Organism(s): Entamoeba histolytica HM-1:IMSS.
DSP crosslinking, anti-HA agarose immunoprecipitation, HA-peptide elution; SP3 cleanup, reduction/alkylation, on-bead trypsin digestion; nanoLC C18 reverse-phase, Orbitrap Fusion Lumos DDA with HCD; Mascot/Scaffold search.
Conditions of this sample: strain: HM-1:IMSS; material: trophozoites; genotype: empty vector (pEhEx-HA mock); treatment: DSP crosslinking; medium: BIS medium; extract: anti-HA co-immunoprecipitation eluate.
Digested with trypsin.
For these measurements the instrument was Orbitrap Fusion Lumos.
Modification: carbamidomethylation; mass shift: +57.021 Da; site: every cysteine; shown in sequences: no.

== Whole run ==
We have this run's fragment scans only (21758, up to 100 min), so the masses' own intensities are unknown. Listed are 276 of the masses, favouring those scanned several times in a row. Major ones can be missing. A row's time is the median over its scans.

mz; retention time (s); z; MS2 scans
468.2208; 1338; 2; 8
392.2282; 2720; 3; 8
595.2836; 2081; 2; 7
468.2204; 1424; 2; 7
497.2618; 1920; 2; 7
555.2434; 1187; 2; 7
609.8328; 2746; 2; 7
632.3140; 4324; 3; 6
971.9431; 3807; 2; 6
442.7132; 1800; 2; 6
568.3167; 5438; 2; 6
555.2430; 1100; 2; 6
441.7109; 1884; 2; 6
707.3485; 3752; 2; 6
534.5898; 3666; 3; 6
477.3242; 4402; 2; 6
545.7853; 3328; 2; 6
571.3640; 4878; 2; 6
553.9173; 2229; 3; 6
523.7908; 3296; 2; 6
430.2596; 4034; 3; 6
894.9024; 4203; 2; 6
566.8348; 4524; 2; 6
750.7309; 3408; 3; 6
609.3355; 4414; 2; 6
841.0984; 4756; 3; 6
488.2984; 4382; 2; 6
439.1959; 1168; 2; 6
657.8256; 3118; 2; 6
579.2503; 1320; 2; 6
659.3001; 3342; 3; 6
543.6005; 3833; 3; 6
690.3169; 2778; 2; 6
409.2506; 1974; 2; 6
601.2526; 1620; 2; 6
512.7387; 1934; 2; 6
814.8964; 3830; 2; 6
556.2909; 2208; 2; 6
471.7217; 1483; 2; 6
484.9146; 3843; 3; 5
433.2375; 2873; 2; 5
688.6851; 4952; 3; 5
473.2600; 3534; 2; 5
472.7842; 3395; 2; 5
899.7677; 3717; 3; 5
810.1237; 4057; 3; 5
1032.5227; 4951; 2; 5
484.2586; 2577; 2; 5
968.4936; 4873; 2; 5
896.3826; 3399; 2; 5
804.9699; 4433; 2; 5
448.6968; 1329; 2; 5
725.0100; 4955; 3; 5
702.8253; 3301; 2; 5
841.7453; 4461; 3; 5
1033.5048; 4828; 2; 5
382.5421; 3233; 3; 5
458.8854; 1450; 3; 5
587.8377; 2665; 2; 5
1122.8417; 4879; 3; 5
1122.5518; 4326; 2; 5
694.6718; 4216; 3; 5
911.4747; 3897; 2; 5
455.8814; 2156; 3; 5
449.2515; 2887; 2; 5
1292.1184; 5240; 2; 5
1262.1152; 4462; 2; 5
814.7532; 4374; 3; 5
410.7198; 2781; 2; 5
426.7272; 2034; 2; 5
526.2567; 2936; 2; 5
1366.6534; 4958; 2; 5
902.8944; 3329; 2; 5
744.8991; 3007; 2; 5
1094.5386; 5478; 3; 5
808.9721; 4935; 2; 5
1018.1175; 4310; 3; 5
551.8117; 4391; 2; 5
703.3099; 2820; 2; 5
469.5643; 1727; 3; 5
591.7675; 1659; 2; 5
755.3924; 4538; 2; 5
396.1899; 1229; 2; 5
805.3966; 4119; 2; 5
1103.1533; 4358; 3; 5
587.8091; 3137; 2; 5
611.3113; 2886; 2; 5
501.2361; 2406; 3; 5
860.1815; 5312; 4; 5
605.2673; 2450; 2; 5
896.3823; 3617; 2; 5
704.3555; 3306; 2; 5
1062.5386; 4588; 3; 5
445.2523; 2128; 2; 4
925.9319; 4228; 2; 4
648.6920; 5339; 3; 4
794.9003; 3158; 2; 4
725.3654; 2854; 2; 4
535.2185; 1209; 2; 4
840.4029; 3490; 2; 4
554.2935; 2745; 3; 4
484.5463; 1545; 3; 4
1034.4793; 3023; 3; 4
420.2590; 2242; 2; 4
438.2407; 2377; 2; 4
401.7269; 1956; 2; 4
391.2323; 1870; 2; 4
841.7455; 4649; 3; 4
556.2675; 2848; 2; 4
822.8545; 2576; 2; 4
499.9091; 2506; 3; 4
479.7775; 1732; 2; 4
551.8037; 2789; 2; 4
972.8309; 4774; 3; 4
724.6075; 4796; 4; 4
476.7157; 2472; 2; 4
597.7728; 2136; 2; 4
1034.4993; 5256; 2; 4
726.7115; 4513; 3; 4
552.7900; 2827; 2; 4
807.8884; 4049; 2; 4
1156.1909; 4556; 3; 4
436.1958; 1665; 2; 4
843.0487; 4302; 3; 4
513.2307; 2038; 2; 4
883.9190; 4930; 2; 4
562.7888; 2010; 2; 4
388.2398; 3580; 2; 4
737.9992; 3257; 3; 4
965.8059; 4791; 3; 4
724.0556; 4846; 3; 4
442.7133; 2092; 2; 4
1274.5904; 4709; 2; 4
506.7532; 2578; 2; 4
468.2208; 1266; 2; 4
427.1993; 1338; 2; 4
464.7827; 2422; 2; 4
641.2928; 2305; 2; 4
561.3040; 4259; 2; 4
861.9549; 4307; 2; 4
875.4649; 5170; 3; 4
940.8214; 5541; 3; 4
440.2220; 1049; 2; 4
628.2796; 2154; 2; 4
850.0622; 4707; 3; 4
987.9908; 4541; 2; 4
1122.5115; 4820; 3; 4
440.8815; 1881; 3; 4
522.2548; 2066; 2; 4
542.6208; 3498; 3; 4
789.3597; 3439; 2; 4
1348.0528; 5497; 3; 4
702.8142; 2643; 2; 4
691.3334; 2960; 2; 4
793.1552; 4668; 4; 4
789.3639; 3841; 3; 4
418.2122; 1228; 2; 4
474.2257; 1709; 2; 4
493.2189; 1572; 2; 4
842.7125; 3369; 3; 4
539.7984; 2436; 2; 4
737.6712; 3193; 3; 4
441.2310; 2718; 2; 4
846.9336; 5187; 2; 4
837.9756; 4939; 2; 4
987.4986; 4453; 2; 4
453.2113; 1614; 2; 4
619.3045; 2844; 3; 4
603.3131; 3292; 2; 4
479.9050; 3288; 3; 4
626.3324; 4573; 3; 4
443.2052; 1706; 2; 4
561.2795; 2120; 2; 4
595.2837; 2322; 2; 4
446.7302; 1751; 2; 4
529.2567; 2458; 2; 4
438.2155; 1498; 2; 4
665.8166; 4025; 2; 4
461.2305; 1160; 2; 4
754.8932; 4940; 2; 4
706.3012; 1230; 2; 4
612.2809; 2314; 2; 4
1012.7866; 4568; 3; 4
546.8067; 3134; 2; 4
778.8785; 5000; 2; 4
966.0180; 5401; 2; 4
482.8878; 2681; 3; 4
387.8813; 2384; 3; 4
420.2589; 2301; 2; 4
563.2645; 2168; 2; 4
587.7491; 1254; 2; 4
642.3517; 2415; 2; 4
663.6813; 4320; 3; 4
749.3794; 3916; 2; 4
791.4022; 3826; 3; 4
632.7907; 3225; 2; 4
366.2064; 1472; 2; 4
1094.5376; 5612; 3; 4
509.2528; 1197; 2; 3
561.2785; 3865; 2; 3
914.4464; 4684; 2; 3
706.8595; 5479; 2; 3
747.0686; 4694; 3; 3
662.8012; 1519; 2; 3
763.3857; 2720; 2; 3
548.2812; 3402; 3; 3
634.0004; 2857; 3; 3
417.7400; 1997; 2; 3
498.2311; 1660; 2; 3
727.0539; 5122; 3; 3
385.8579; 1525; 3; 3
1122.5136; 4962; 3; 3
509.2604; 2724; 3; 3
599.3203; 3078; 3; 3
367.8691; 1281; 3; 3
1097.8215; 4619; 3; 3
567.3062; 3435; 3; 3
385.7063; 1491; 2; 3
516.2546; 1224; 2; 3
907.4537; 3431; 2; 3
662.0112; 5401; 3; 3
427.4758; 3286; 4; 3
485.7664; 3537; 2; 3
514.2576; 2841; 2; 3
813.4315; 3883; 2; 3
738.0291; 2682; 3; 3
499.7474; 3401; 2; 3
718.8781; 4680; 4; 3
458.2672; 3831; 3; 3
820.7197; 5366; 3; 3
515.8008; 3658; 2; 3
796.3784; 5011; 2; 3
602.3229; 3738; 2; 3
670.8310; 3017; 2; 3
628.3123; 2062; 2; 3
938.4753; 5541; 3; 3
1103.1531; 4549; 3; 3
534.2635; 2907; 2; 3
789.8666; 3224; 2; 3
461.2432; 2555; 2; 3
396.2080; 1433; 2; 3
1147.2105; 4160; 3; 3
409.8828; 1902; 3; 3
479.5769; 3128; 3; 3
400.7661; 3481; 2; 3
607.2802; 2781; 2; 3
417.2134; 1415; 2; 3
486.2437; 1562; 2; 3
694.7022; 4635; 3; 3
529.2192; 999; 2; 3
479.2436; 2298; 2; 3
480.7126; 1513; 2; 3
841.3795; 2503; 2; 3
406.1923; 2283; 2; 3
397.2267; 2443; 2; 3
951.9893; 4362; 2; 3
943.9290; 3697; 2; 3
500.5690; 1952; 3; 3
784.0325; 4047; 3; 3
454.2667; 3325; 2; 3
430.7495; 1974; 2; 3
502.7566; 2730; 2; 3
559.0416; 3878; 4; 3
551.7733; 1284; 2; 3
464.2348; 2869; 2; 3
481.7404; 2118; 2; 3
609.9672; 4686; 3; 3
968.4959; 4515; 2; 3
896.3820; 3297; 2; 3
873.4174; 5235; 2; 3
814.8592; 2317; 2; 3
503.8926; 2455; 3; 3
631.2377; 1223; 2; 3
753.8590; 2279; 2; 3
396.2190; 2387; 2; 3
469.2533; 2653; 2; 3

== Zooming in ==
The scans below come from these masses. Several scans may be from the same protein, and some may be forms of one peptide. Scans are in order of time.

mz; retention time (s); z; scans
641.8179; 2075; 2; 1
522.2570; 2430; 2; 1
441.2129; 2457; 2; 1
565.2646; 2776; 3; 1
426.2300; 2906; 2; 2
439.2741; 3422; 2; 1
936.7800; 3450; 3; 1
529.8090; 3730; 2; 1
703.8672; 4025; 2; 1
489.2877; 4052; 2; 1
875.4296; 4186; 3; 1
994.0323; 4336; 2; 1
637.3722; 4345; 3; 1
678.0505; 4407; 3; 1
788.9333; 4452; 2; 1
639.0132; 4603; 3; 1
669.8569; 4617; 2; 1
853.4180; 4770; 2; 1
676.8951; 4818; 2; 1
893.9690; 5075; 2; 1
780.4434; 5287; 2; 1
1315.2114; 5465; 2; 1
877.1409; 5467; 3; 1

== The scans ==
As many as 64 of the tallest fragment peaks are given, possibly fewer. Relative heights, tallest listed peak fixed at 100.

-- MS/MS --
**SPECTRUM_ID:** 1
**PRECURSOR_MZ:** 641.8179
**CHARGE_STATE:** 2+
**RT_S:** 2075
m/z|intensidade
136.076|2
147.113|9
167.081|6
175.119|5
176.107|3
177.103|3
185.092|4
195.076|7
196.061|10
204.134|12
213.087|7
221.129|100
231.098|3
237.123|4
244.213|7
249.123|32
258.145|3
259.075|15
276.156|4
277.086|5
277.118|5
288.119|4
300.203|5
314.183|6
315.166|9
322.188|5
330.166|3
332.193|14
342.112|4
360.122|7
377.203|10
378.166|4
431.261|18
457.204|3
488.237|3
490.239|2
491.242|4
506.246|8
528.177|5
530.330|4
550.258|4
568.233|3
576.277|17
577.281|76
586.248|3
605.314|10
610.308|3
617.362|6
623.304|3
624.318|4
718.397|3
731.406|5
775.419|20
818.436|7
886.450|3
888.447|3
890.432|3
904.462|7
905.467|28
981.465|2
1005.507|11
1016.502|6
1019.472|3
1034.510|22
Ranking:
- TFESSNSVVQGK 0.99
Protein: Chorein, putative (EHI_067970, C4LTZ3)
Assignments: y1 = 147.113 | y2 = 204.134 | y3 = 332.193 | y4 = 431.261 | y5 = 530.330 | y6 = 617.362 | y7 = 731.406 | y8 = 818.436 | y9 = 905.467 | y10 = 1034.510 | b2 = 249.123 | b3 = 378.166 | y3-H2O = 314.183 | y3-NH3 = 315.166 | y9-NH3 = 888.447 | y10-H2O = 1016.502 | a2 = 221.129 | int(FE) = 277.118

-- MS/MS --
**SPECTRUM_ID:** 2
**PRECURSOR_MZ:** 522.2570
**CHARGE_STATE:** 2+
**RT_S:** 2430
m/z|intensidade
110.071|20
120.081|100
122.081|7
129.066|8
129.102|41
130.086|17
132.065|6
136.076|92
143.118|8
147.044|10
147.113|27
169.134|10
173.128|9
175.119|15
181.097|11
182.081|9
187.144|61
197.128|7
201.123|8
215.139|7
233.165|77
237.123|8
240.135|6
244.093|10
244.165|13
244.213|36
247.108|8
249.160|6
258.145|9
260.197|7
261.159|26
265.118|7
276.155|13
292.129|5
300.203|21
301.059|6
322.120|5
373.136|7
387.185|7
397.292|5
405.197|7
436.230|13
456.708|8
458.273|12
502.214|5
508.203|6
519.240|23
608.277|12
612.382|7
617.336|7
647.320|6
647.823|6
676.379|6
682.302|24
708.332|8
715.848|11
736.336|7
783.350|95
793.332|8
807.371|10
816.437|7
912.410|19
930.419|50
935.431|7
Ranking:
- IFTYNEEK 0.99
Protein: Chorein, putative (EHI_067970, C4LTZ3)
Assignments: y1 = 147.113 | y2 = 276.155 | y3 = 405.197 | y4 = 519.240 | y5 = 682.302 | y6 = 783.350 | y7 = 930.419 | b2 = 261.159 | y1-H2O = 129.102 | y1-NH3 = 130.086 | y2-H2O = 258.145 | y3-H2O = 387.185 | y4-NH3 = 502.214 | y7-H2O = 912.410 | y7-H2O(2+) = 456.708 | a2 = 233.165 | int(TY-CO) = 237.123 | int(NE) = 244.093 | int(TY-H2O) = 247.108 | int(TY) = 265.118 | int(NEE) = 373.136 | int(TYNE) = 508.203 | imm(F) = 120.081 | imm(Y) = 136.076

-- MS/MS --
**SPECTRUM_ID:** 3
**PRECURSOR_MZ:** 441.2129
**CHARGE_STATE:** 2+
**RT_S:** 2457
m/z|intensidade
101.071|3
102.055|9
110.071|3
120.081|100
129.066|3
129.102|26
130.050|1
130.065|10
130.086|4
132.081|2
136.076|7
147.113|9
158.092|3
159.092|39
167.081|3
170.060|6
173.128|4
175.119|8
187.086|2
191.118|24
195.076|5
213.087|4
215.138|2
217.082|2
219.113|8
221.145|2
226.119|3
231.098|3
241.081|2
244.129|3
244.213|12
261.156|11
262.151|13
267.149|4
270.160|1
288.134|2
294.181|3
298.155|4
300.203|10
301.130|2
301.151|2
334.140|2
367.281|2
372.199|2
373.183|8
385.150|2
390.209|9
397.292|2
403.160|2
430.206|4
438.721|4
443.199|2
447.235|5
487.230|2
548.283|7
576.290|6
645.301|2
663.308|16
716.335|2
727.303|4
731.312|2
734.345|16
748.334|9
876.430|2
Ranking:
- FADTWNK 0.99
Protein: Chorein, putative (EHI_067970, C4LTZ3)
Assignments: y1 = 147.113 | y2 = 261.156 | y3 = 447.235 | y4 = 548.283 | y5 = 663.308 | y6 = 734.345 | b2 = 219.113 | b3 = 334.140 | y1-H2O = 129.102 | y1-NH3 = 130.086 | y2-NH3 = 244.129 | y3-NH3 = 430.206 | y5-H2O = 645.301 | y6-H2O = 716.335 | a2 = 191.118 | int(DT) = 217.082 | int(TW) = 288.134 | int(WN) = 301.130 | int(DTW-H2O) = 385.150 | int(DTW) = 403.160 | imm(F) = 120.081 | imm(W) = 159.092
Apparently also in the isolation window: EEWKGDWQSR, charge 3, m/z 440.87; its peaks: y1 = 175.119 | y2 = 262.151 | y3 = 390.209 | y4 = 576.290 | y6 = 748.334 | y7 = 876.430

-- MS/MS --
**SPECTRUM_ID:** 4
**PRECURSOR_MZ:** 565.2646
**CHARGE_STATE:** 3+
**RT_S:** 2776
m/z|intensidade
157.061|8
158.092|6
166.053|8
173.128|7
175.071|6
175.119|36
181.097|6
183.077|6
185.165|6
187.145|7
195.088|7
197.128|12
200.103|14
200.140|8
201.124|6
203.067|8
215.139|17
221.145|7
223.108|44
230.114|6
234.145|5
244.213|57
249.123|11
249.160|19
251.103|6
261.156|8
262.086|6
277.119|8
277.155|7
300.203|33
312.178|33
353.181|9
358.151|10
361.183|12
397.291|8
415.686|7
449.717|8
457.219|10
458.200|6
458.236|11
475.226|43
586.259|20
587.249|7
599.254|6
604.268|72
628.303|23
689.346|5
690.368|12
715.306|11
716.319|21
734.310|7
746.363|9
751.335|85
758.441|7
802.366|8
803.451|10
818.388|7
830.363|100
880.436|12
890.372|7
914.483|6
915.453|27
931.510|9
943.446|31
Ranking:
- SDVREENIFENGER 0.99
Protein: Chorein, putative (EHI_067970, C4LTZ3)
Assignments: y1 = 175.119 | y3 = 361.183 | y3(2+) = 181.097 | y4 = 475.226 | y5 = 604.268 | y6 = 751.335 | y12(2+) = 746.363 | b2 = 203.067 | b4 = 458.236 | b6 = 716.319 | b7 = 830.363 | b7(2+) = 415.686 | b8 = 943.446 | y1-NH3 = 158.092 | y4-H2O = 457.219 | y4-NH3 = 458.200 | y5-H2O = 586.259 | y6-NH3 = 734.310 | a2 = 175.071 | a7 = 802.366 | a8 = 915.453 | int(FE-CO) = 249.123 | int(FE) = 277.119

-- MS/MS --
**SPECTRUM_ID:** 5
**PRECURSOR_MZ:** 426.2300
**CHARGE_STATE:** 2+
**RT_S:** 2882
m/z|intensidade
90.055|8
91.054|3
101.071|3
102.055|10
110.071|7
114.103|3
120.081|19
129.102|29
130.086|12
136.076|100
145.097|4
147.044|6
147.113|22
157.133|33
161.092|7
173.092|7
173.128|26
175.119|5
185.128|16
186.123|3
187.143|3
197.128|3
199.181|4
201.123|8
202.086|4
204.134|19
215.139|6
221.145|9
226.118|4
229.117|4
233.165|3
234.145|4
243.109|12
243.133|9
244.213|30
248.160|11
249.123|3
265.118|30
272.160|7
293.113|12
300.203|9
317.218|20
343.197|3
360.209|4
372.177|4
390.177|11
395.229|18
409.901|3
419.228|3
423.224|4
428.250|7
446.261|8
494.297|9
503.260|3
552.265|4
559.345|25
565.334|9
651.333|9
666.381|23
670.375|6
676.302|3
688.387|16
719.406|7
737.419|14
Ranking:
- YEIELGK 0.99
Protein: Chorein, putative (EHI_067970, C4LTZ3)
Assignments: y1 = 147.113 | y2 = 204.134 | y3 = 317.218 | y4 = 446.261 | y5 = 559.345 | y6 = 688.387 | b2 = 293.113 | y1-H2O = 129.102 | y1-NH3 = 130.086 | y2-H2O = 186.123 | y4-H2O = 428.250 | y6-H2O = 670.375 | a2 = 265.118 | int(EIE) = 372.177 | imm(E) = 102.055 | imm(Y) = 136.076
Apparently also in the isolation window: LATAVFTK, charge 2, m/z 425.76; its peaks: b2 = 185.128 | y2 = 248.160 | y3 = 395.229 | y4 = 494.297 | y5 = 565.334 | y6 = 666.381 | y7 = 737.419

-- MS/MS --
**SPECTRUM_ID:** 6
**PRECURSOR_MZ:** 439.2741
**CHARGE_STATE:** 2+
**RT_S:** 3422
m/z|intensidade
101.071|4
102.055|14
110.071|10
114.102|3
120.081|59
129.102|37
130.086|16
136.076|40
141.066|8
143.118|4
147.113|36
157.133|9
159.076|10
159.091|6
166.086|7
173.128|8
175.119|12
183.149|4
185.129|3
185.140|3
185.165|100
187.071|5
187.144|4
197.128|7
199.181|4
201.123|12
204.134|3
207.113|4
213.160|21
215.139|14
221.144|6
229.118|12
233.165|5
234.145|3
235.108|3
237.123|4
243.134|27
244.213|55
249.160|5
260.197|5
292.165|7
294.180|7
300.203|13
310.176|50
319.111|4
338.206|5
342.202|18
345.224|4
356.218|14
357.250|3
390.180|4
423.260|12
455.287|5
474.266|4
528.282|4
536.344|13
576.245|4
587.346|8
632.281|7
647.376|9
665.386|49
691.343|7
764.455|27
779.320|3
Ranking:
- LVELIYK 0.98
Protein: Chorein, putative (EHI_067970, C4LTZ3)
Assignments: y1 = 147.113 | y2 = 310.176 | y3 = 423.260 | y4 = 536.344 | y5 = 665.386 | y6 = 764.455 | b2 = 213.160 | b3 = 342.202 | b4 = 455.287 | y1-H2O = 129.102 | y1-NH3 = 130.086 | y2-H2O = 292.165 | y5-H2O = 647.376 | a2 = 185.165 | int(VE-CO) = 201.123 | int(EL-CO) = 215.139 | int(VE) = 229.118 | int(EL) = 243.134 | int(ELI-H2O) = 338.206 | int(ELI) = 356.218 | imm(E) = 102.055 | imm(Y) = 136.076

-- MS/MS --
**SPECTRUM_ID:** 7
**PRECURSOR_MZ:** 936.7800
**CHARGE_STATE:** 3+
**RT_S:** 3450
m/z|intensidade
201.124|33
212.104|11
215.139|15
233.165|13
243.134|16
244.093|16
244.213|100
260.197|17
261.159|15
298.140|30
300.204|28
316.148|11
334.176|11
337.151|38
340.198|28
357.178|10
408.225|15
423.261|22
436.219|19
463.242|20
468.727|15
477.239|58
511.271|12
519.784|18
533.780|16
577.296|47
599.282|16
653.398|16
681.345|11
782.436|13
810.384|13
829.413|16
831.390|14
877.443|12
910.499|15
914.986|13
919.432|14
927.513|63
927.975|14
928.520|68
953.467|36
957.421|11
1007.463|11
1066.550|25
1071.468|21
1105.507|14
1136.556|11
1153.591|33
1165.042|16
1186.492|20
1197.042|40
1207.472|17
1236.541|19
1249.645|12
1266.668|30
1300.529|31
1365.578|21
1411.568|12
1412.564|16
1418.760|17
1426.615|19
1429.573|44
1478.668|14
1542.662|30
Ranking:
- LSPNKIEQNEIIENDNEM[Oxidation]EEYLK 0.99
Protein: Chorein, putative (EHI_067970, C4LTZ3)
Assignments: y2 = 260.197 | y3 = 423.261 | y5 = 681.345 | y7 = 957.421 | y8 = 1071.468 | y9 = 1186.492 | y10 = 1300.529 | y11 = 1429.573 | y12 = 1542.662 | b2 = 201.124 | b6 = 653.398 | b7 = 782.436 | b8 = 910.499 | b10 = 1153.591 | b10(2+) = 577.296 | b11 = 1266.668 | y8-CH4SO = 1007.463 | y10-CH4SO = 1236.541 | y11-CH4SO = 1365.578 | y11-H2O = 1411.568 | y11-NH3 = 1412.564 | y12-CH4SO = 1478.668 | b10-NH3 = 1136.556 | b11-NH3 = 1249.645 | int(PNK) = 340.198 | int(NEI) = 357.178

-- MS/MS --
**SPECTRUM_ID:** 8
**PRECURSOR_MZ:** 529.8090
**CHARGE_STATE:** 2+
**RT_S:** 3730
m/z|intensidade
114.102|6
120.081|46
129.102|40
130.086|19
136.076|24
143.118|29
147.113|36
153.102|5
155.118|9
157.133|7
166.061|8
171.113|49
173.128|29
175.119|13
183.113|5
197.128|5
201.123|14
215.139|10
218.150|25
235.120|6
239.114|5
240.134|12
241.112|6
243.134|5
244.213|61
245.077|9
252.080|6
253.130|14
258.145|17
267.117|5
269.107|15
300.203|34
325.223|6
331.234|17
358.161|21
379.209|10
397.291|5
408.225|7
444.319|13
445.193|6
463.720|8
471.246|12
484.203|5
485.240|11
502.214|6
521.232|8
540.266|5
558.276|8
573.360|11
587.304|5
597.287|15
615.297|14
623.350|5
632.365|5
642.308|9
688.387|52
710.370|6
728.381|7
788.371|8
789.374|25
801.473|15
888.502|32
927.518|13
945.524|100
Ranking:
- IGSIDELIAK 0.99
Protein: Chorein, putative (EHI_067970, C4LTZ3)
Assignments: y1 = 147.113 | y2 = 218.150 | y3 = 331.234 | y4 = 444.319 | y5 = 573.360 | y6 = 688.387 | y7 = 801.473 | y8 = 888.502 | y9 = 945.524 | b2 = 171.113 | b3 = 258.145 | b6 = 615.297 | b7 = 728.381 | y1-H2O = 129.102 | y1-NH3 = 130.086 | y2-NH3 = 201.123 | y9-H2O = 927.518 | b2-H2O = 153.102 | b3-H2O = 240.134 | b6-H2O = 597.287 | b7-H2O = 710.370 | a2 = 143.118 | a6 = 587.304 | int(EL-CO) = 215.139 | int(EL) = 243.134 | int(DE) = 245.077 | int(IDE) = 358.161 | int(SIDE) = 445.193 | int(IDEL) = 471.246

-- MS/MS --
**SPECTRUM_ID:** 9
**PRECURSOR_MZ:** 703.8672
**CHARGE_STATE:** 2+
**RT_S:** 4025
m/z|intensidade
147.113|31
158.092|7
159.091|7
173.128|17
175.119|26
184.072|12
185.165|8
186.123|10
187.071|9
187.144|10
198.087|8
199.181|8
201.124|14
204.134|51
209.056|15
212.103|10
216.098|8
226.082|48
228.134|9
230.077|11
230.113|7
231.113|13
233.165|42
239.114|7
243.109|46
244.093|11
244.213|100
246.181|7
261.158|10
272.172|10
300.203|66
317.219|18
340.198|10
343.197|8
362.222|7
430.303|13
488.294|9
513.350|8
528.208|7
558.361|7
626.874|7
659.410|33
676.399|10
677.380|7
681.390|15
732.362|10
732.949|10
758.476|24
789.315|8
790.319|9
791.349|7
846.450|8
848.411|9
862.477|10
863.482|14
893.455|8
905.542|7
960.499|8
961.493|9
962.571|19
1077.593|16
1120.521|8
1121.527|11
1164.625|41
Ranking:
- NQSDGFVTQLIGK 0.99
Protein: Chorein, putative (EHI_067970, C4LTZ3)
Assignments: y1 = 147.113 | y2 = 204.134 | y3 = 317.219 | y4 = 430.303 | y5 = 558.361 | y6 = 659.410 | y7 = 758.476 | y8 = 905.542 | y9 = 962.571 | y10 = 1077.593 | y11 = 1164.625 | b2 = 243.109 | y2-H2O = 186.123 | b2-NH3 = 226.082 | int(TQL) = 343.197

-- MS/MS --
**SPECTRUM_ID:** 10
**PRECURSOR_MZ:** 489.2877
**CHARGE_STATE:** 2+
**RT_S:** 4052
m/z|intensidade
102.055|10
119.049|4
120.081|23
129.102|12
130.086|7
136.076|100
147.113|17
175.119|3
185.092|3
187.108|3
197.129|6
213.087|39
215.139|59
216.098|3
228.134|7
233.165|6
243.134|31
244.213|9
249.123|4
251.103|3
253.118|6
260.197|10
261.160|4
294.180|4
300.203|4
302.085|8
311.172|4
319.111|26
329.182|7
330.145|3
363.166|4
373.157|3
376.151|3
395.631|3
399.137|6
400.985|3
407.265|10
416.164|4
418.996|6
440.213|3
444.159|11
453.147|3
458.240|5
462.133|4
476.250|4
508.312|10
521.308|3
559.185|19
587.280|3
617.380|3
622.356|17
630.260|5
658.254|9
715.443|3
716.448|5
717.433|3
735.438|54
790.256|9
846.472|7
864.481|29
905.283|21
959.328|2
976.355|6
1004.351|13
Ranking:
- LELNTFLK 0.99
Protein: Chorein, putative (EHI_067970, C4LTZ3)
Assignments: y1 = 147.113 | y2 = 260.197 | y3 = 407.265 | y4 = 508.312 | y5 = 622.356 | y6 = 735.438 | y7 = 864.481 | b2 = 243.134 | y1-H2O = 129.102 | y1-NH3 = 130.086 | y6-H2O = 717.433 | y7-H2O = 846.472 | a2 = 215.139 | int(LNT-H2O) = 311.172 | int(LNT) = 329.182 | int(NTF) = 363.166 | int(LNTF) = 476.250 | imm(E) = 102.055 | imm(F) = 120.081

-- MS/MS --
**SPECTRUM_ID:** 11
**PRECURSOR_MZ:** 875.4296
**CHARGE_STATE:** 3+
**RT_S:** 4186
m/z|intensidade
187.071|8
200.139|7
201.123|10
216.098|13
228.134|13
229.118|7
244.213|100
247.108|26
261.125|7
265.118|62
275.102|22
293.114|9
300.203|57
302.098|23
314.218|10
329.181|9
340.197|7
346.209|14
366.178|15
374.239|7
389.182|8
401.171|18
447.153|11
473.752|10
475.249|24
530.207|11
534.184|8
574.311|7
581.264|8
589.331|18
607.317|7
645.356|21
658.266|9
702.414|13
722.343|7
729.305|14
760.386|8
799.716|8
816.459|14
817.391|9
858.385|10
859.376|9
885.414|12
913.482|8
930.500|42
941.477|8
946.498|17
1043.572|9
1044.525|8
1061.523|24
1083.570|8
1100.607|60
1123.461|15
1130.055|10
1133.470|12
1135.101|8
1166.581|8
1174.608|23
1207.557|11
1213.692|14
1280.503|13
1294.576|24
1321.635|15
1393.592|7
Ranking:
- EYGDSENDKLM[Oxidation]LLGINNLNTNIK 0.90
Protein: Chorein, putative (EHI_067970, C4LTZ3)
Assignments: y3 = 374.239 | y5 = 589.331 | y6 = 702.414 | y7 = 816.459 | y8 = 930.500 | y10 = 1100.607 | y11 = 1213.692 | b2 = 293.114 | y8-NH3 = 913.482 | y10-NH3 = 1083.570 | b2-H2O = 275.102 | b4-H2O = 447.153 | b5-H2O = 534.184 | b10-H2O = 1133.470 | b11-H2O = 1280.503 | b12-H2O = 1393.592 | a2 = 265.118 | int(LNT) = 329.181

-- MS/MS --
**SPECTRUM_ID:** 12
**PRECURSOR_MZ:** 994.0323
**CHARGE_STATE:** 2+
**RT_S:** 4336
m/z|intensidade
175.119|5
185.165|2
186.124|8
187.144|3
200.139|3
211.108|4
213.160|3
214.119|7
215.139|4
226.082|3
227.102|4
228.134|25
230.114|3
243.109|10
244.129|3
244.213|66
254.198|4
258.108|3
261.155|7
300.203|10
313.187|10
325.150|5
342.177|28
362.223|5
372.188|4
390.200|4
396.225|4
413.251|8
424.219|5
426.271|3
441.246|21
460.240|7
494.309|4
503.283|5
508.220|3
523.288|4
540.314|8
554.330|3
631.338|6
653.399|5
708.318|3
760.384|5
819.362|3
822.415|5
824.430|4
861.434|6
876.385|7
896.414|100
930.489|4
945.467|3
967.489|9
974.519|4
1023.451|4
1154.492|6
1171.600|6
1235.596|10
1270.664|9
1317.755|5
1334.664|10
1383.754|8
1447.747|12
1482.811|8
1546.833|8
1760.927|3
Ranking:
- VQNVVIVNM[Oxidation]ITEQIENK 0.99
Protein: Chorein, putative (EHI_067970, C4LTZ3)
Assignments: y2 = 261.155 | y3 = 390.200 | y4 = 503.283 | y5 = 631.338 | y6 = 760.384 | y7 = 861.434 | y8 = 974.519 | y10 = 1235.596 | y11 = 1334.664 | y12 = 1447.747 | b2 = 228.134 | b3 = 342.177 | b4 = 441.246 | b5 = 540.314 | b6 = 653.399 | y2-NH3 = 244.129 | y3-H2O = 372.188 | y10-CH4SO = 1171.600 | y11-CH4SO = 1270.664 | y12-CH4SO = 1383.754 | y13-CH4SO = 1482.811 | b2-NH3 = 211.108 | b3-NH3 = 325.150 | b4-NH3 = 424.219 | b5-NH3 = 523.288 | a2 = 200.139 | a4 = 413.251 | int(NVV) = 313.187 | int(NVVI) = 426.271

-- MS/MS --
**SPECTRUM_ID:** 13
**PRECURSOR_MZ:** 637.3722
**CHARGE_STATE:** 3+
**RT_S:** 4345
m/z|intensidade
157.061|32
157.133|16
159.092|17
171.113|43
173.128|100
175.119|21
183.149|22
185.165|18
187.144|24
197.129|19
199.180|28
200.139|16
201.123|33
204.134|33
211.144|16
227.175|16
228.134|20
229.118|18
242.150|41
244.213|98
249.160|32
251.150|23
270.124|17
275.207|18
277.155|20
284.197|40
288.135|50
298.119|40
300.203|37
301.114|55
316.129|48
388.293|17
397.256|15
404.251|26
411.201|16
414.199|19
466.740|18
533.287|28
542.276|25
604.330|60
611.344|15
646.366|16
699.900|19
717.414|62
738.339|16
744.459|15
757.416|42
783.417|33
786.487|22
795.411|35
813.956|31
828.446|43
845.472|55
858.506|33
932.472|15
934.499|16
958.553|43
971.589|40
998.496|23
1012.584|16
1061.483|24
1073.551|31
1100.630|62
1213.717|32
Ranking:
- LGILN[Deamidated]GQIELNNLELKK 0.99
Protein: Chorein, putative (EHI_067970, C4LTZ3)
Assignments: y2 = 275.207 | y3 = 388.293 | y6 = 744.459 | y7 = 858.506 | y8 = 971.589 | y9 = 1100.630 | y10 = 1213.717 | y12(2+) = 699.900 | y13(2+) = 757.416 | y14(2+) = 813.956 | b2 = 171.113 | b3 = 284.197

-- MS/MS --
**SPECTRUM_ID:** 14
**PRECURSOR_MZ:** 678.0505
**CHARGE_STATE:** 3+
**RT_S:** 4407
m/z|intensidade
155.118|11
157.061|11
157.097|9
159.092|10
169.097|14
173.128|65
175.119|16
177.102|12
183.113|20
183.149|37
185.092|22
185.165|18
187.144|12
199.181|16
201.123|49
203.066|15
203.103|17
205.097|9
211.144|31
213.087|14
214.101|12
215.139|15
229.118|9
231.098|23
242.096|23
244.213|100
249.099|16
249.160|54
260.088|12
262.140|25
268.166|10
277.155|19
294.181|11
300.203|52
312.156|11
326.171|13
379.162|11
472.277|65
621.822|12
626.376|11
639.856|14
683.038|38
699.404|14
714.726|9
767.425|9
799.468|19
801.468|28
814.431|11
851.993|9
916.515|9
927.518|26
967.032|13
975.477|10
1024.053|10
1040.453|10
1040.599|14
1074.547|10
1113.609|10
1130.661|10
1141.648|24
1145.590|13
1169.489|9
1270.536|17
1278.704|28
Ranking:
- VTETPLIHTIIDVQPLDK 0.99
Protein: Chorein, putative (EHI_067970, C4LTZ3)
Assignments: y2 = 262.140 | y4 = 472.277 | y6 = 699.404 | y7 = 814.431 | y8 = 927.518 | y9 = 1040.599 | y10 = 1141.648 | y11 = 1278.704 | y11(2+) = 639.856 | y14(2+) = 801.468 | y15(2+) = 851.993 | y16(2+) = 916.515 | y17(2+) = 967.032 | b2 = 201.123 | b2-H2O = 183.113 | b3-H2O = 312.156 | a2 = 173.128 | int(PLD) = 326.171

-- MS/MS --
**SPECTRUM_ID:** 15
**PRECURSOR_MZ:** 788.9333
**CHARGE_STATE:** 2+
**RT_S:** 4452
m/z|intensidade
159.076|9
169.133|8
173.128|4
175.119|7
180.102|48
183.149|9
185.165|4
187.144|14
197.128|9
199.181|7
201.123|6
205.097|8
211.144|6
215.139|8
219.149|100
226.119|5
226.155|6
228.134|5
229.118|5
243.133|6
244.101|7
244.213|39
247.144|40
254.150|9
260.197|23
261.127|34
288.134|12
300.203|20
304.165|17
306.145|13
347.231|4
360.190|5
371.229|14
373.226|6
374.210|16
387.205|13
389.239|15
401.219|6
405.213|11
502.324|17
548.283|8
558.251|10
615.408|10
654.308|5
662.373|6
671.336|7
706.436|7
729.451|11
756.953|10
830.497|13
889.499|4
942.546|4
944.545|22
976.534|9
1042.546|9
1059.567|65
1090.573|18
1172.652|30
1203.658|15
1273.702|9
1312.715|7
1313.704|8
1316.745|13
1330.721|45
Ranking:
- VFGTIDNTNLLELK 0.99
Protein: Chorein, putative (EHI_067970, C4LTZ3)
Assignments: y2 = 260.197 | y3 = 389.239 | y4 = 502.324 | y5 = 615.408 | y6 = 729.451 | y7 = 830.497 | y8 = 944.545 | y9 = 1059.567 | y10 = 1172.652 | y11 = 1273.702 | y12 = 1330.721 | b2 = 247.144 | b3 = 304.165 | b4 = 405.213 | y3-H2O = 371.229 | y9-NH3 = 1042.546 | y12-H2O = 1312.715 | y12-NH3 = 1313.704 | b4-H2O = 387.205 | a2 = 219.149 | int(GT) = 159.076 | int(TI-CO) = 187.144 | int(TI-H2O) = 197.128 | int(ID-CO) = 201.123 | int(FG) = 205.097 | int(TI) = 215.139 | int(NL) = 228.134 | int(ID) = 229.118 | int(LE) = 243.133 | int(FGT-H2O) = 288.134 | int(FGT) = 306.145

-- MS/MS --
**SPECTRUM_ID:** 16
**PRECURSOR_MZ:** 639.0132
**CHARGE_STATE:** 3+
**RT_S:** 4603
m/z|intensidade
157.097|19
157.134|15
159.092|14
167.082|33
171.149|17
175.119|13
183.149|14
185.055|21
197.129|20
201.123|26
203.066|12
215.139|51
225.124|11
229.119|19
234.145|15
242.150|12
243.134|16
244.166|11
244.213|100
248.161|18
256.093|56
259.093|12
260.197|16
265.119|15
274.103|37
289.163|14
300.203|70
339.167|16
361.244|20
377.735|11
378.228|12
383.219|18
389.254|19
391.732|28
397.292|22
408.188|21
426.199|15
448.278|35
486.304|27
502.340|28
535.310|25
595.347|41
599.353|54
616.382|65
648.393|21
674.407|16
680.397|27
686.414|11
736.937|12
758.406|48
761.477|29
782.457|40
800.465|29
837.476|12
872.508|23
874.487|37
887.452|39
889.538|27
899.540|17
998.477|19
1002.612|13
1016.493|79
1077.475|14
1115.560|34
Ranking:
- KFIINPSVEEYFSTLK 0.99
Protein: Chorein, putative (EHI_067970, C4LTZ3)
Assignments: y2 = 260.197 | y3 = 361.244 | y4 = 448.278 | y5 = 595.347 | y6 = 758.406 | y7 = 887.452 | y8 = 1016.493 | y9 = 1115.560 | b3 = 389.254 | b4 = 502.340 | b5 = 616.382 | b7 = 800.465 | b8 = 899.540 | y8-H2O = 998.477 | b5-NH3 = 599.353 | b7-H2O = 782.457 | b7-H2O(2+) = 391.732

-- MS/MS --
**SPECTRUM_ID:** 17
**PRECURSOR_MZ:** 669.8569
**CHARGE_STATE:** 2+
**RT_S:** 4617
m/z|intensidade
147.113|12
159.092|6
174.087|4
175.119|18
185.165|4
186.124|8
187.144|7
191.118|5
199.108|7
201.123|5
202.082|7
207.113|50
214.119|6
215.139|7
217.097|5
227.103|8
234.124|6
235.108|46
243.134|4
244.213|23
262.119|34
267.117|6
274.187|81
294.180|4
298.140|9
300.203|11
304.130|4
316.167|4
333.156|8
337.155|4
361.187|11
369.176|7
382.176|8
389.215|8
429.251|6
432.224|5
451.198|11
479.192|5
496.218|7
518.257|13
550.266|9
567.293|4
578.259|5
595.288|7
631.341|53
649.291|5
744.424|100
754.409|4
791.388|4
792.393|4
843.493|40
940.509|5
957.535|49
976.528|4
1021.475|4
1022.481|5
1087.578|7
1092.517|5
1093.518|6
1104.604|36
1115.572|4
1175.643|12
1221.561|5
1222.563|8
Ranking:
- YAFNVILEDVR 0.99
Protein: Chorein, putative (EHI_067970, C4LTZ3)
Assignments: y1 = 175.119 | y2 = 274.187 | y3 = 389.215 | y4 = 518.257 | y5 = 631.341 | y6 = 744.424 | y7 = 843.493 | y8 = 957.535 | y9 = 1104.604 | y10 = 1175.643 | b2 = 235.108 | b3 = 382.176 | b4 = 496.218 | b5 = 595.288 | y8-NH3 = 940.509 | y9-NH3 = 1087.578 | b2-H2O = 217.097 | b4-NH3 = 479.192 | b5-NH3 = 578.259 | a2 = 207.113 | a5 = 567.293 | int(NV-CO) = 186.124 | int(NV) = 214.119 | int(LE-CO) = 215.139 | int(FN-CO) = 234.124 | int(LE) = 243.134 | int(FN) = 262.119 | int(AFN) = 333.156 | int(FNV) = 361.187 | int(AFNV) = 432.224

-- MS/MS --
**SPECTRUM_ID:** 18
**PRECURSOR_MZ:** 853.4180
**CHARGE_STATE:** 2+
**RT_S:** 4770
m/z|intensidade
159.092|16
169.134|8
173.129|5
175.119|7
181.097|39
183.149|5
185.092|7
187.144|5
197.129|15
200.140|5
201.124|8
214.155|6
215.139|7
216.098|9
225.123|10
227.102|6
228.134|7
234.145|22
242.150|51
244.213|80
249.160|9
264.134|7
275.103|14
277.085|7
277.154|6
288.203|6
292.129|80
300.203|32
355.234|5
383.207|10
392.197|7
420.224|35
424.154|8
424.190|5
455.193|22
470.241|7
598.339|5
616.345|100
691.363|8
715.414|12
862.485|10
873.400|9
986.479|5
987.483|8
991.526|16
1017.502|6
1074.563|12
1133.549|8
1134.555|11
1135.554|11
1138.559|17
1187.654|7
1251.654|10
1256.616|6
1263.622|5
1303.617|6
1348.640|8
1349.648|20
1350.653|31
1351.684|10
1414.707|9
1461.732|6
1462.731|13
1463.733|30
Ranking:
- YQYLM[Oxidation]EFVPVWSK 0.99
Protein: Chorein, putative (EHI_067970, C4LTZ3)
Assignments: y2 = 234.145 | y3 = 420.224 | y5 = 616.345 | y6 = 715.414 | y7 = 862.485 | y8 = 991.526 | y9 = 1138.559 | y10 = 1251.654 | y11 = 1414.707 | b2 = 292.129 | b3 = 455.193 | y5-H2O = 598.339 | y9-CH4SO = 1074.563 | y10-CH4SO = 1187.654 | b2-NH3 = 275.103 | a2 = 264.134 | int(PVW) = 383.207 | int(M[Oxidation]EF) = 424.154 | int(YLM[Oxidation]) = 424.190 | int(PVWS) = 470.241 | imm(W) = 159.092

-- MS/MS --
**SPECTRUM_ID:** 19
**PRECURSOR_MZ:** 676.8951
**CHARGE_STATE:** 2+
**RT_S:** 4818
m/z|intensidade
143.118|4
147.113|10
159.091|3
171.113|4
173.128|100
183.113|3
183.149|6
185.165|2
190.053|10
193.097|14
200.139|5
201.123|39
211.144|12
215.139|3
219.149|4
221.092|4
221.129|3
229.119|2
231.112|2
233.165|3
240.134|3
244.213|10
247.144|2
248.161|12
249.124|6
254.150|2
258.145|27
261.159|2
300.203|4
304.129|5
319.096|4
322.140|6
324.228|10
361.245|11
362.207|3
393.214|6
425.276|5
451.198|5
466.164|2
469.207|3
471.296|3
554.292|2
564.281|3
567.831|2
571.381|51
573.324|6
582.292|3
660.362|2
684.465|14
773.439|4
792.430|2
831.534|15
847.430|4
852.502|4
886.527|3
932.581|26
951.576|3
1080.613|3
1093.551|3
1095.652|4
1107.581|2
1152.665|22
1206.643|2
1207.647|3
Ranking:
- SLGYTFLPIITK 0.99
Protein: Chorein, putative (EHI_067970, C4LTZ3)
Assignments: y1 = 147.113 | y2 = 248.161 | y3 = 361.245 | y5 = 571.381 | y6 = 684.465 | y7 = 831.534 | y8 = 932.581 | y9 = 1095.652 | y10 = 1152.665 | b2 = 201.123 | b3 = 258.145 | y10-H2O(2+) = 567.831 | b2-H2O = 183.113 | b3-H2O = 240.134 | a2 = 173.128 | int(LG-CO) = 143.118 | int(LG) = 171.113 | int(LP-CO) = 183.149 | int(GY-CO) = 193.097 | int(LP) = 211.144 | int(IT) = 215.139 | int(GY) = 221.092 | int(TF-CO) = 221.129 | int(TF-H2O) = 231.112 | int(FL-CO) = 233.165 | int(TF) = 249.124 | int(FL) = 261.159 | int(GYT-H2O) = 304.129 | int(GYT) = 322.140 | int(LPI) = 324.228 | int(TFL) = 362.207 | int(PIIT) = 425.276 | int(GYTF) = 469.207 | int(FLPI) = 471.296

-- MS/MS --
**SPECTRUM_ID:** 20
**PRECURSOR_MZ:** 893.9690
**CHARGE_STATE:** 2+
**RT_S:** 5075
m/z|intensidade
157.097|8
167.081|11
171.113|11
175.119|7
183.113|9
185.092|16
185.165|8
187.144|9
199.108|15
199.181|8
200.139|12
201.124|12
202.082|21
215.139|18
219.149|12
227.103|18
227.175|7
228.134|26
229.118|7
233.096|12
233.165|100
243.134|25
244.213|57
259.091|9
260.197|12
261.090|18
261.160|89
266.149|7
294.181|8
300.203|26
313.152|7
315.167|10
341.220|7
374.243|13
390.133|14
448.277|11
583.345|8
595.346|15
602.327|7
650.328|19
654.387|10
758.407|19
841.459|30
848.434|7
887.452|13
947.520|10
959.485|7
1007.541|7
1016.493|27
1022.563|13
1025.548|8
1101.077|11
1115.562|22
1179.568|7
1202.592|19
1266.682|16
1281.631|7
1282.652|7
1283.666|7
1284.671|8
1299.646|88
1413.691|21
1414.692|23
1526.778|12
Compared with scan 16, the neutral mass is about 128.09 Da lighter. Shared peaks include that scan's y2, y4, y5, y6, y7, y8 and y9. Moved by the same mass: scan 16's b3 to 261.160 (b2 here), b4 to 374.243 (b3 here).
Ranking:
- FIINPSVEEYFSTLK 0.99
Protein: Chorein, putative (EHI_067970, C4LTZ3)
Assignments: y2 = 260.197 | y4 = 448.277 | y5 = 595.346 | y6 = 758.407 | y7 = 887.452 | y8 = 1016.493 | y9 = 1115.562 | y10 = 1202.592 | y11 = 1299.646 | y11(2+) = 650.328 | y12 = 1413.691 | y13 = 1526.778 | b2 = 261.160 | b3 = 374.243 | y11-H2O = 1281.631 | a2 = 233.165 | int(PS-CO) = 157.097 | int(PS-H2O) = 167.081 | int(PS) = 185.092 | int(TL-CO) = 187.144 | int(II-CO) = 199.181 | int(IN-CO) = 200.139 | int(VE-CO) = 201.124 | int(TL) = 215.139 | int(II) = 227.175 | int(IN) = 228.134 | int(VE) = 229.118 | int(EE) = 259.091 | int(IIN) = 341.220 | y12 M+1 = 1414.692

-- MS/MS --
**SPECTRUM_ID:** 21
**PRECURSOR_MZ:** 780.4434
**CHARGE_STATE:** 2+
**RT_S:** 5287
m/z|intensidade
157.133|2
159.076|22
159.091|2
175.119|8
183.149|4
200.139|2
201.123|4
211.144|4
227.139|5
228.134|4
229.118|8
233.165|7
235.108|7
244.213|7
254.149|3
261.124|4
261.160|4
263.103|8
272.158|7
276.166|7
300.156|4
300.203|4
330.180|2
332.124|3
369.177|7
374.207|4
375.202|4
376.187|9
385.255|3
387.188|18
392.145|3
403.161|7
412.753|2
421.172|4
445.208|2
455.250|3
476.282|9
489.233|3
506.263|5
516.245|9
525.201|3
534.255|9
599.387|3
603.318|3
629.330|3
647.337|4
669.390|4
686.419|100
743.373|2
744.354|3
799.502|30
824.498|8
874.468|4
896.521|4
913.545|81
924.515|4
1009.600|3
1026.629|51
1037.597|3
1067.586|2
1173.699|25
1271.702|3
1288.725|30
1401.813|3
Ranking:
- SALDFLNLPISITR 0.99
Protein: Chorein, putative (EHI_067970, C4LTZ3)
Assignments: y1 = 175.119 | y2 = 276.166 | y4 = 476.282 | y6 = 686.419 | y7 = 799.502 | y8 = 913.545 | y9 = 1026.629 | y10 = 1173.699 | y11 = 1288.725 | y12 = 1401.813 | b2 = 159.076 | b3 = 272.158 | b4 = 387.188 | b5 = 534.255 | b6 = 647.337 | b8 = 874.468 | y6-NH3 = 669.390 | y8-NH3 = 896.521 | y9-NH3 = 1009.600 | y11-NH3 = 1271.702 | b3-H2O = 254.149 | b4-H2O = 369.177 | b5-H2O = 516.245 | b6-H2O = 629.330 | b7-H2O = 743.373 | b7-NH3 = 744.354 | b10-NH3 = 1067.586 | a5 = 506.263 | int(LP-CO) = 183.149 | int(LN-CO) = 200.139 | int(IS) = 201.123 | int(LP) = 211.144 | int(LN) = 228.134 | int(LD) = 229.118 | int(FL-CO) = 233.165 | int(DF-CO) = 235.108 | int(FL) = 261.160 | int(DF) = 263.103 | int(ALD) = 300.156 | int(FLN) = 375.202 | int(LDF) = 376.187

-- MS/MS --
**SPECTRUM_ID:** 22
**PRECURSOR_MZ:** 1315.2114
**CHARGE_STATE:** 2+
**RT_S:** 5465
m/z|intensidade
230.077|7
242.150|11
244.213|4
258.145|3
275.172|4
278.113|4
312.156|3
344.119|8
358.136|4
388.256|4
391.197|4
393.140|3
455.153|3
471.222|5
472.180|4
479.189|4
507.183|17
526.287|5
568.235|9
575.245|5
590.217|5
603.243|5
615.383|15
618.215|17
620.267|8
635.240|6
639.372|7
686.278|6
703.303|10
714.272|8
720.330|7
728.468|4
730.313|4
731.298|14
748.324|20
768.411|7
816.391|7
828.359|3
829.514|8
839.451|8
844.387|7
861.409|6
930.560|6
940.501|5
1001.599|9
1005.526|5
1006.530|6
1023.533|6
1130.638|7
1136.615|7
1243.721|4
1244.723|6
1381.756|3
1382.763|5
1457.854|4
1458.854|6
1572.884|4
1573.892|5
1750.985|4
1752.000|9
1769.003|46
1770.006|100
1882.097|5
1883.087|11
Ranking:
- IQNDNYIPVDTLLEATTINLLQK 0.99
Protein: Chorein, putative (EHI_067970, C4LTZ3)
Assignments: y2 = 275.172 | y3 = 388.256 | y5 = 615.383 | y6 = 728.468 | y7 = 829.514 | y8 = 930.560 | y9 = 1001.599 | y10 = 1130.638 | y11 = 1243.721 | y13 = 1457.854 | y14 = 1572.884 | y16 = 1769.003 | y17 = 1882.097 | b2 = 242.150 | b4 = 471.222 | b6 = 748.324 | b7 = 861.409 | y2-NH3 = 258.145 | y16-H2O = 1750.985 | b5-NH3 = 568.235 | b6-H2O = 730.313 | b6-NH3 = 731.298 | b7-NH3 = 844.387 | a6 = 720.330 | int(PVD) = 312.156 | int(NDN) = 344.119 | int(QND) = 358.136 | int(NYI) = 391.197 | int(DNY) = 393.140 | int(QNDN) = 472.180 | int(NDNY) = 507.183 | int(PVDTL) = 526.287 | int(PVDTLL) = 639.372 | y13 M+1 = 1458.854 | y14 M+1 = 1573.892

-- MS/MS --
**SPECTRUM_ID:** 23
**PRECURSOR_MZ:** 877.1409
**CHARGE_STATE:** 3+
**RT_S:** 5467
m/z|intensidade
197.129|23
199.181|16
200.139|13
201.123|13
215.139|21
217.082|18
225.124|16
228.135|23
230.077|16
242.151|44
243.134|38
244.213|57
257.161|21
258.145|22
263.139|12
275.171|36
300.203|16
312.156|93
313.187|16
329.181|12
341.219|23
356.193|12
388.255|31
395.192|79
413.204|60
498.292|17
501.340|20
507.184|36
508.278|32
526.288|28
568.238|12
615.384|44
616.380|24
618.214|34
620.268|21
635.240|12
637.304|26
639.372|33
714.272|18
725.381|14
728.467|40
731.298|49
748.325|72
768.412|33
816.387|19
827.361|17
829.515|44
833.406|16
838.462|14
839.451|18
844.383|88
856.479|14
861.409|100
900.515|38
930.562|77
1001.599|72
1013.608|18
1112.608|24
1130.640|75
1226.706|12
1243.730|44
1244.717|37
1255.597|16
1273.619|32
Same neutral mass as scan 22, in a different charge state and at about the same time. Shared peaks include scan 22's y3, y5, y6, y7, y8, y9, y10 and y11.
Ranking:
- IQNDNYIPVDTLLEATTINLLQK 0.99
Protein: Chorein, putative (EHI_067970, C4LTZ3)
Assignments: y2 = 275.171 | y3 = 388.255 | y4 = 501.340 | y5 = 615.384 | y6 = 728.467 | y7 = 829.515 | y8 = 930.562 | y9 = 1001.599 | y10 = 1130.640 | y11 = 1243.730 | y22(3+) = 839.451 | b2 = 242.151 | b3 = 356.193 | b6 = 748.325 | b7 = 861.409 | y2-H2O = 257.161 | y2-NH3 = 258.145 | y11-NH3 = 1226.706 | b2-NH3 = 225.124 | b5-NH3 = 568.238 | b6-NH3 = 731.298 | b7-NH3 = 844.383 | b11-H2O = 1255.597 | int(PV) = 197.129 | int(IN-CO) = 200.139 | int(TL) = 215.139 | int(DT) = 217.082 | int(IN) = 228.135 | int(ND) = 230.077 | int(LE) = 243.134 | int(PVD) = 312.156 | int(TIN) = 329.181 | int(INL) = 341.219 | int(PVDT) = 413.204 | int(NDNY) = 507.184 | int(PVDTL) = 526.288 | int(PVDTLL) = 639.372

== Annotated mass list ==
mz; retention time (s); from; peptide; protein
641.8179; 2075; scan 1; TFESSNSVVQGK; Chorein, putative (C4LTZ3)
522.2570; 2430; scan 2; IFTYNEEK; Chorein, putative (C4LTZ3)
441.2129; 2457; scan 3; FADTWNK; Chorein, putative (C4LTZ3)
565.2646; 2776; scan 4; SDVREENIFENGER; Chorein, putative (C4LTZ3)
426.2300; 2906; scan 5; YEIELGK; Chorein, putative (C4LTZ3)
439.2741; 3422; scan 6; LVELIYK; Chorein, putative (C4LTZ3)
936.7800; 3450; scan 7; LSPNKIEQNEIIENDNEM[Oxidation]EEYLK; Chorein, putative (C4LTZ3)
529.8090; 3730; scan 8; IGSIDELIAK; Chorein, putative (C4LTZ3)
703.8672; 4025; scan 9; NQSDGFVTQLIGK; Chorein, putative (C4LTZ3)
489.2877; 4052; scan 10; LELNTFLK; Chorein, putative (C4LTZ3)
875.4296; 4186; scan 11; EYGDSENDKLM[Oxidation]LLGINNLNTNIK; Chorein, putative (C4LTZ3)
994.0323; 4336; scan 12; VQNVVIVNM[Oxidation]ITEQIENK; Chorein, putative (C4LTZ3)
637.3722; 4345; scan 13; LGILN[Deamidated]GQIELNNLELKK; Chorein, putative (C4LTZ3)
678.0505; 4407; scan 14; VTETPLIHTIIDVQPLDK; Chorein, putative (C4LTZ3)
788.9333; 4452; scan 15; VFGTIDNTNLLELK; Chorein, putative (C4LTZ3)
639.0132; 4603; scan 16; KFIINPSVEEYFSTLK; Chorein, putative (C4LTZ3)
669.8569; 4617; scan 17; YAFNVILEDVR; Chorein, putative (C4LTZ3)
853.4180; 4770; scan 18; YQYLM[Oxidation]EFVPVWSK; Chorein, putative (C4LTZ3)
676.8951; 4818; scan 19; SLGYTFLPIITK; Chorein, putative (C4LTZ3)
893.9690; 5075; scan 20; FIINPSVEEYFSTLK; Chorein, putative (C4LTZ3)
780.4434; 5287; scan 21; SALDFLNLPISITR; Chorein, putative (C4LTZ3)
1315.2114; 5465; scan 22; IQNDNYIPVDTLLEATTINLLQK; Chorein, putative (C4LTZ3)
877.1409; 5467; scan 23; IQNDNYIPVDTLLEATTINLLQK; Chorein, putative (C4LTZ3)

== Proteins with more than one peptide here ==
- Scans 1, 2, 3, 4, 5, 6, 7, 8, 9, 10, 11, 12, 13, 14, 15, 16, 17, 18, 19, 20, 21, 22 and 23: 22 peptides of Chorein, putative (EHI_067970, C4LTZ3). These scans cover residues 31-61, 97-104, 131-143, 330-340, 362-373, 400-407, 531-548, 596-602, 739-751, 756-778, 1040-1056, 1357-1379, 1412-1425, 1480-1502, 1545-1551, 1612-1641, 2120-2129, 2215-2226 and 2357-2363 of its 3346 residues.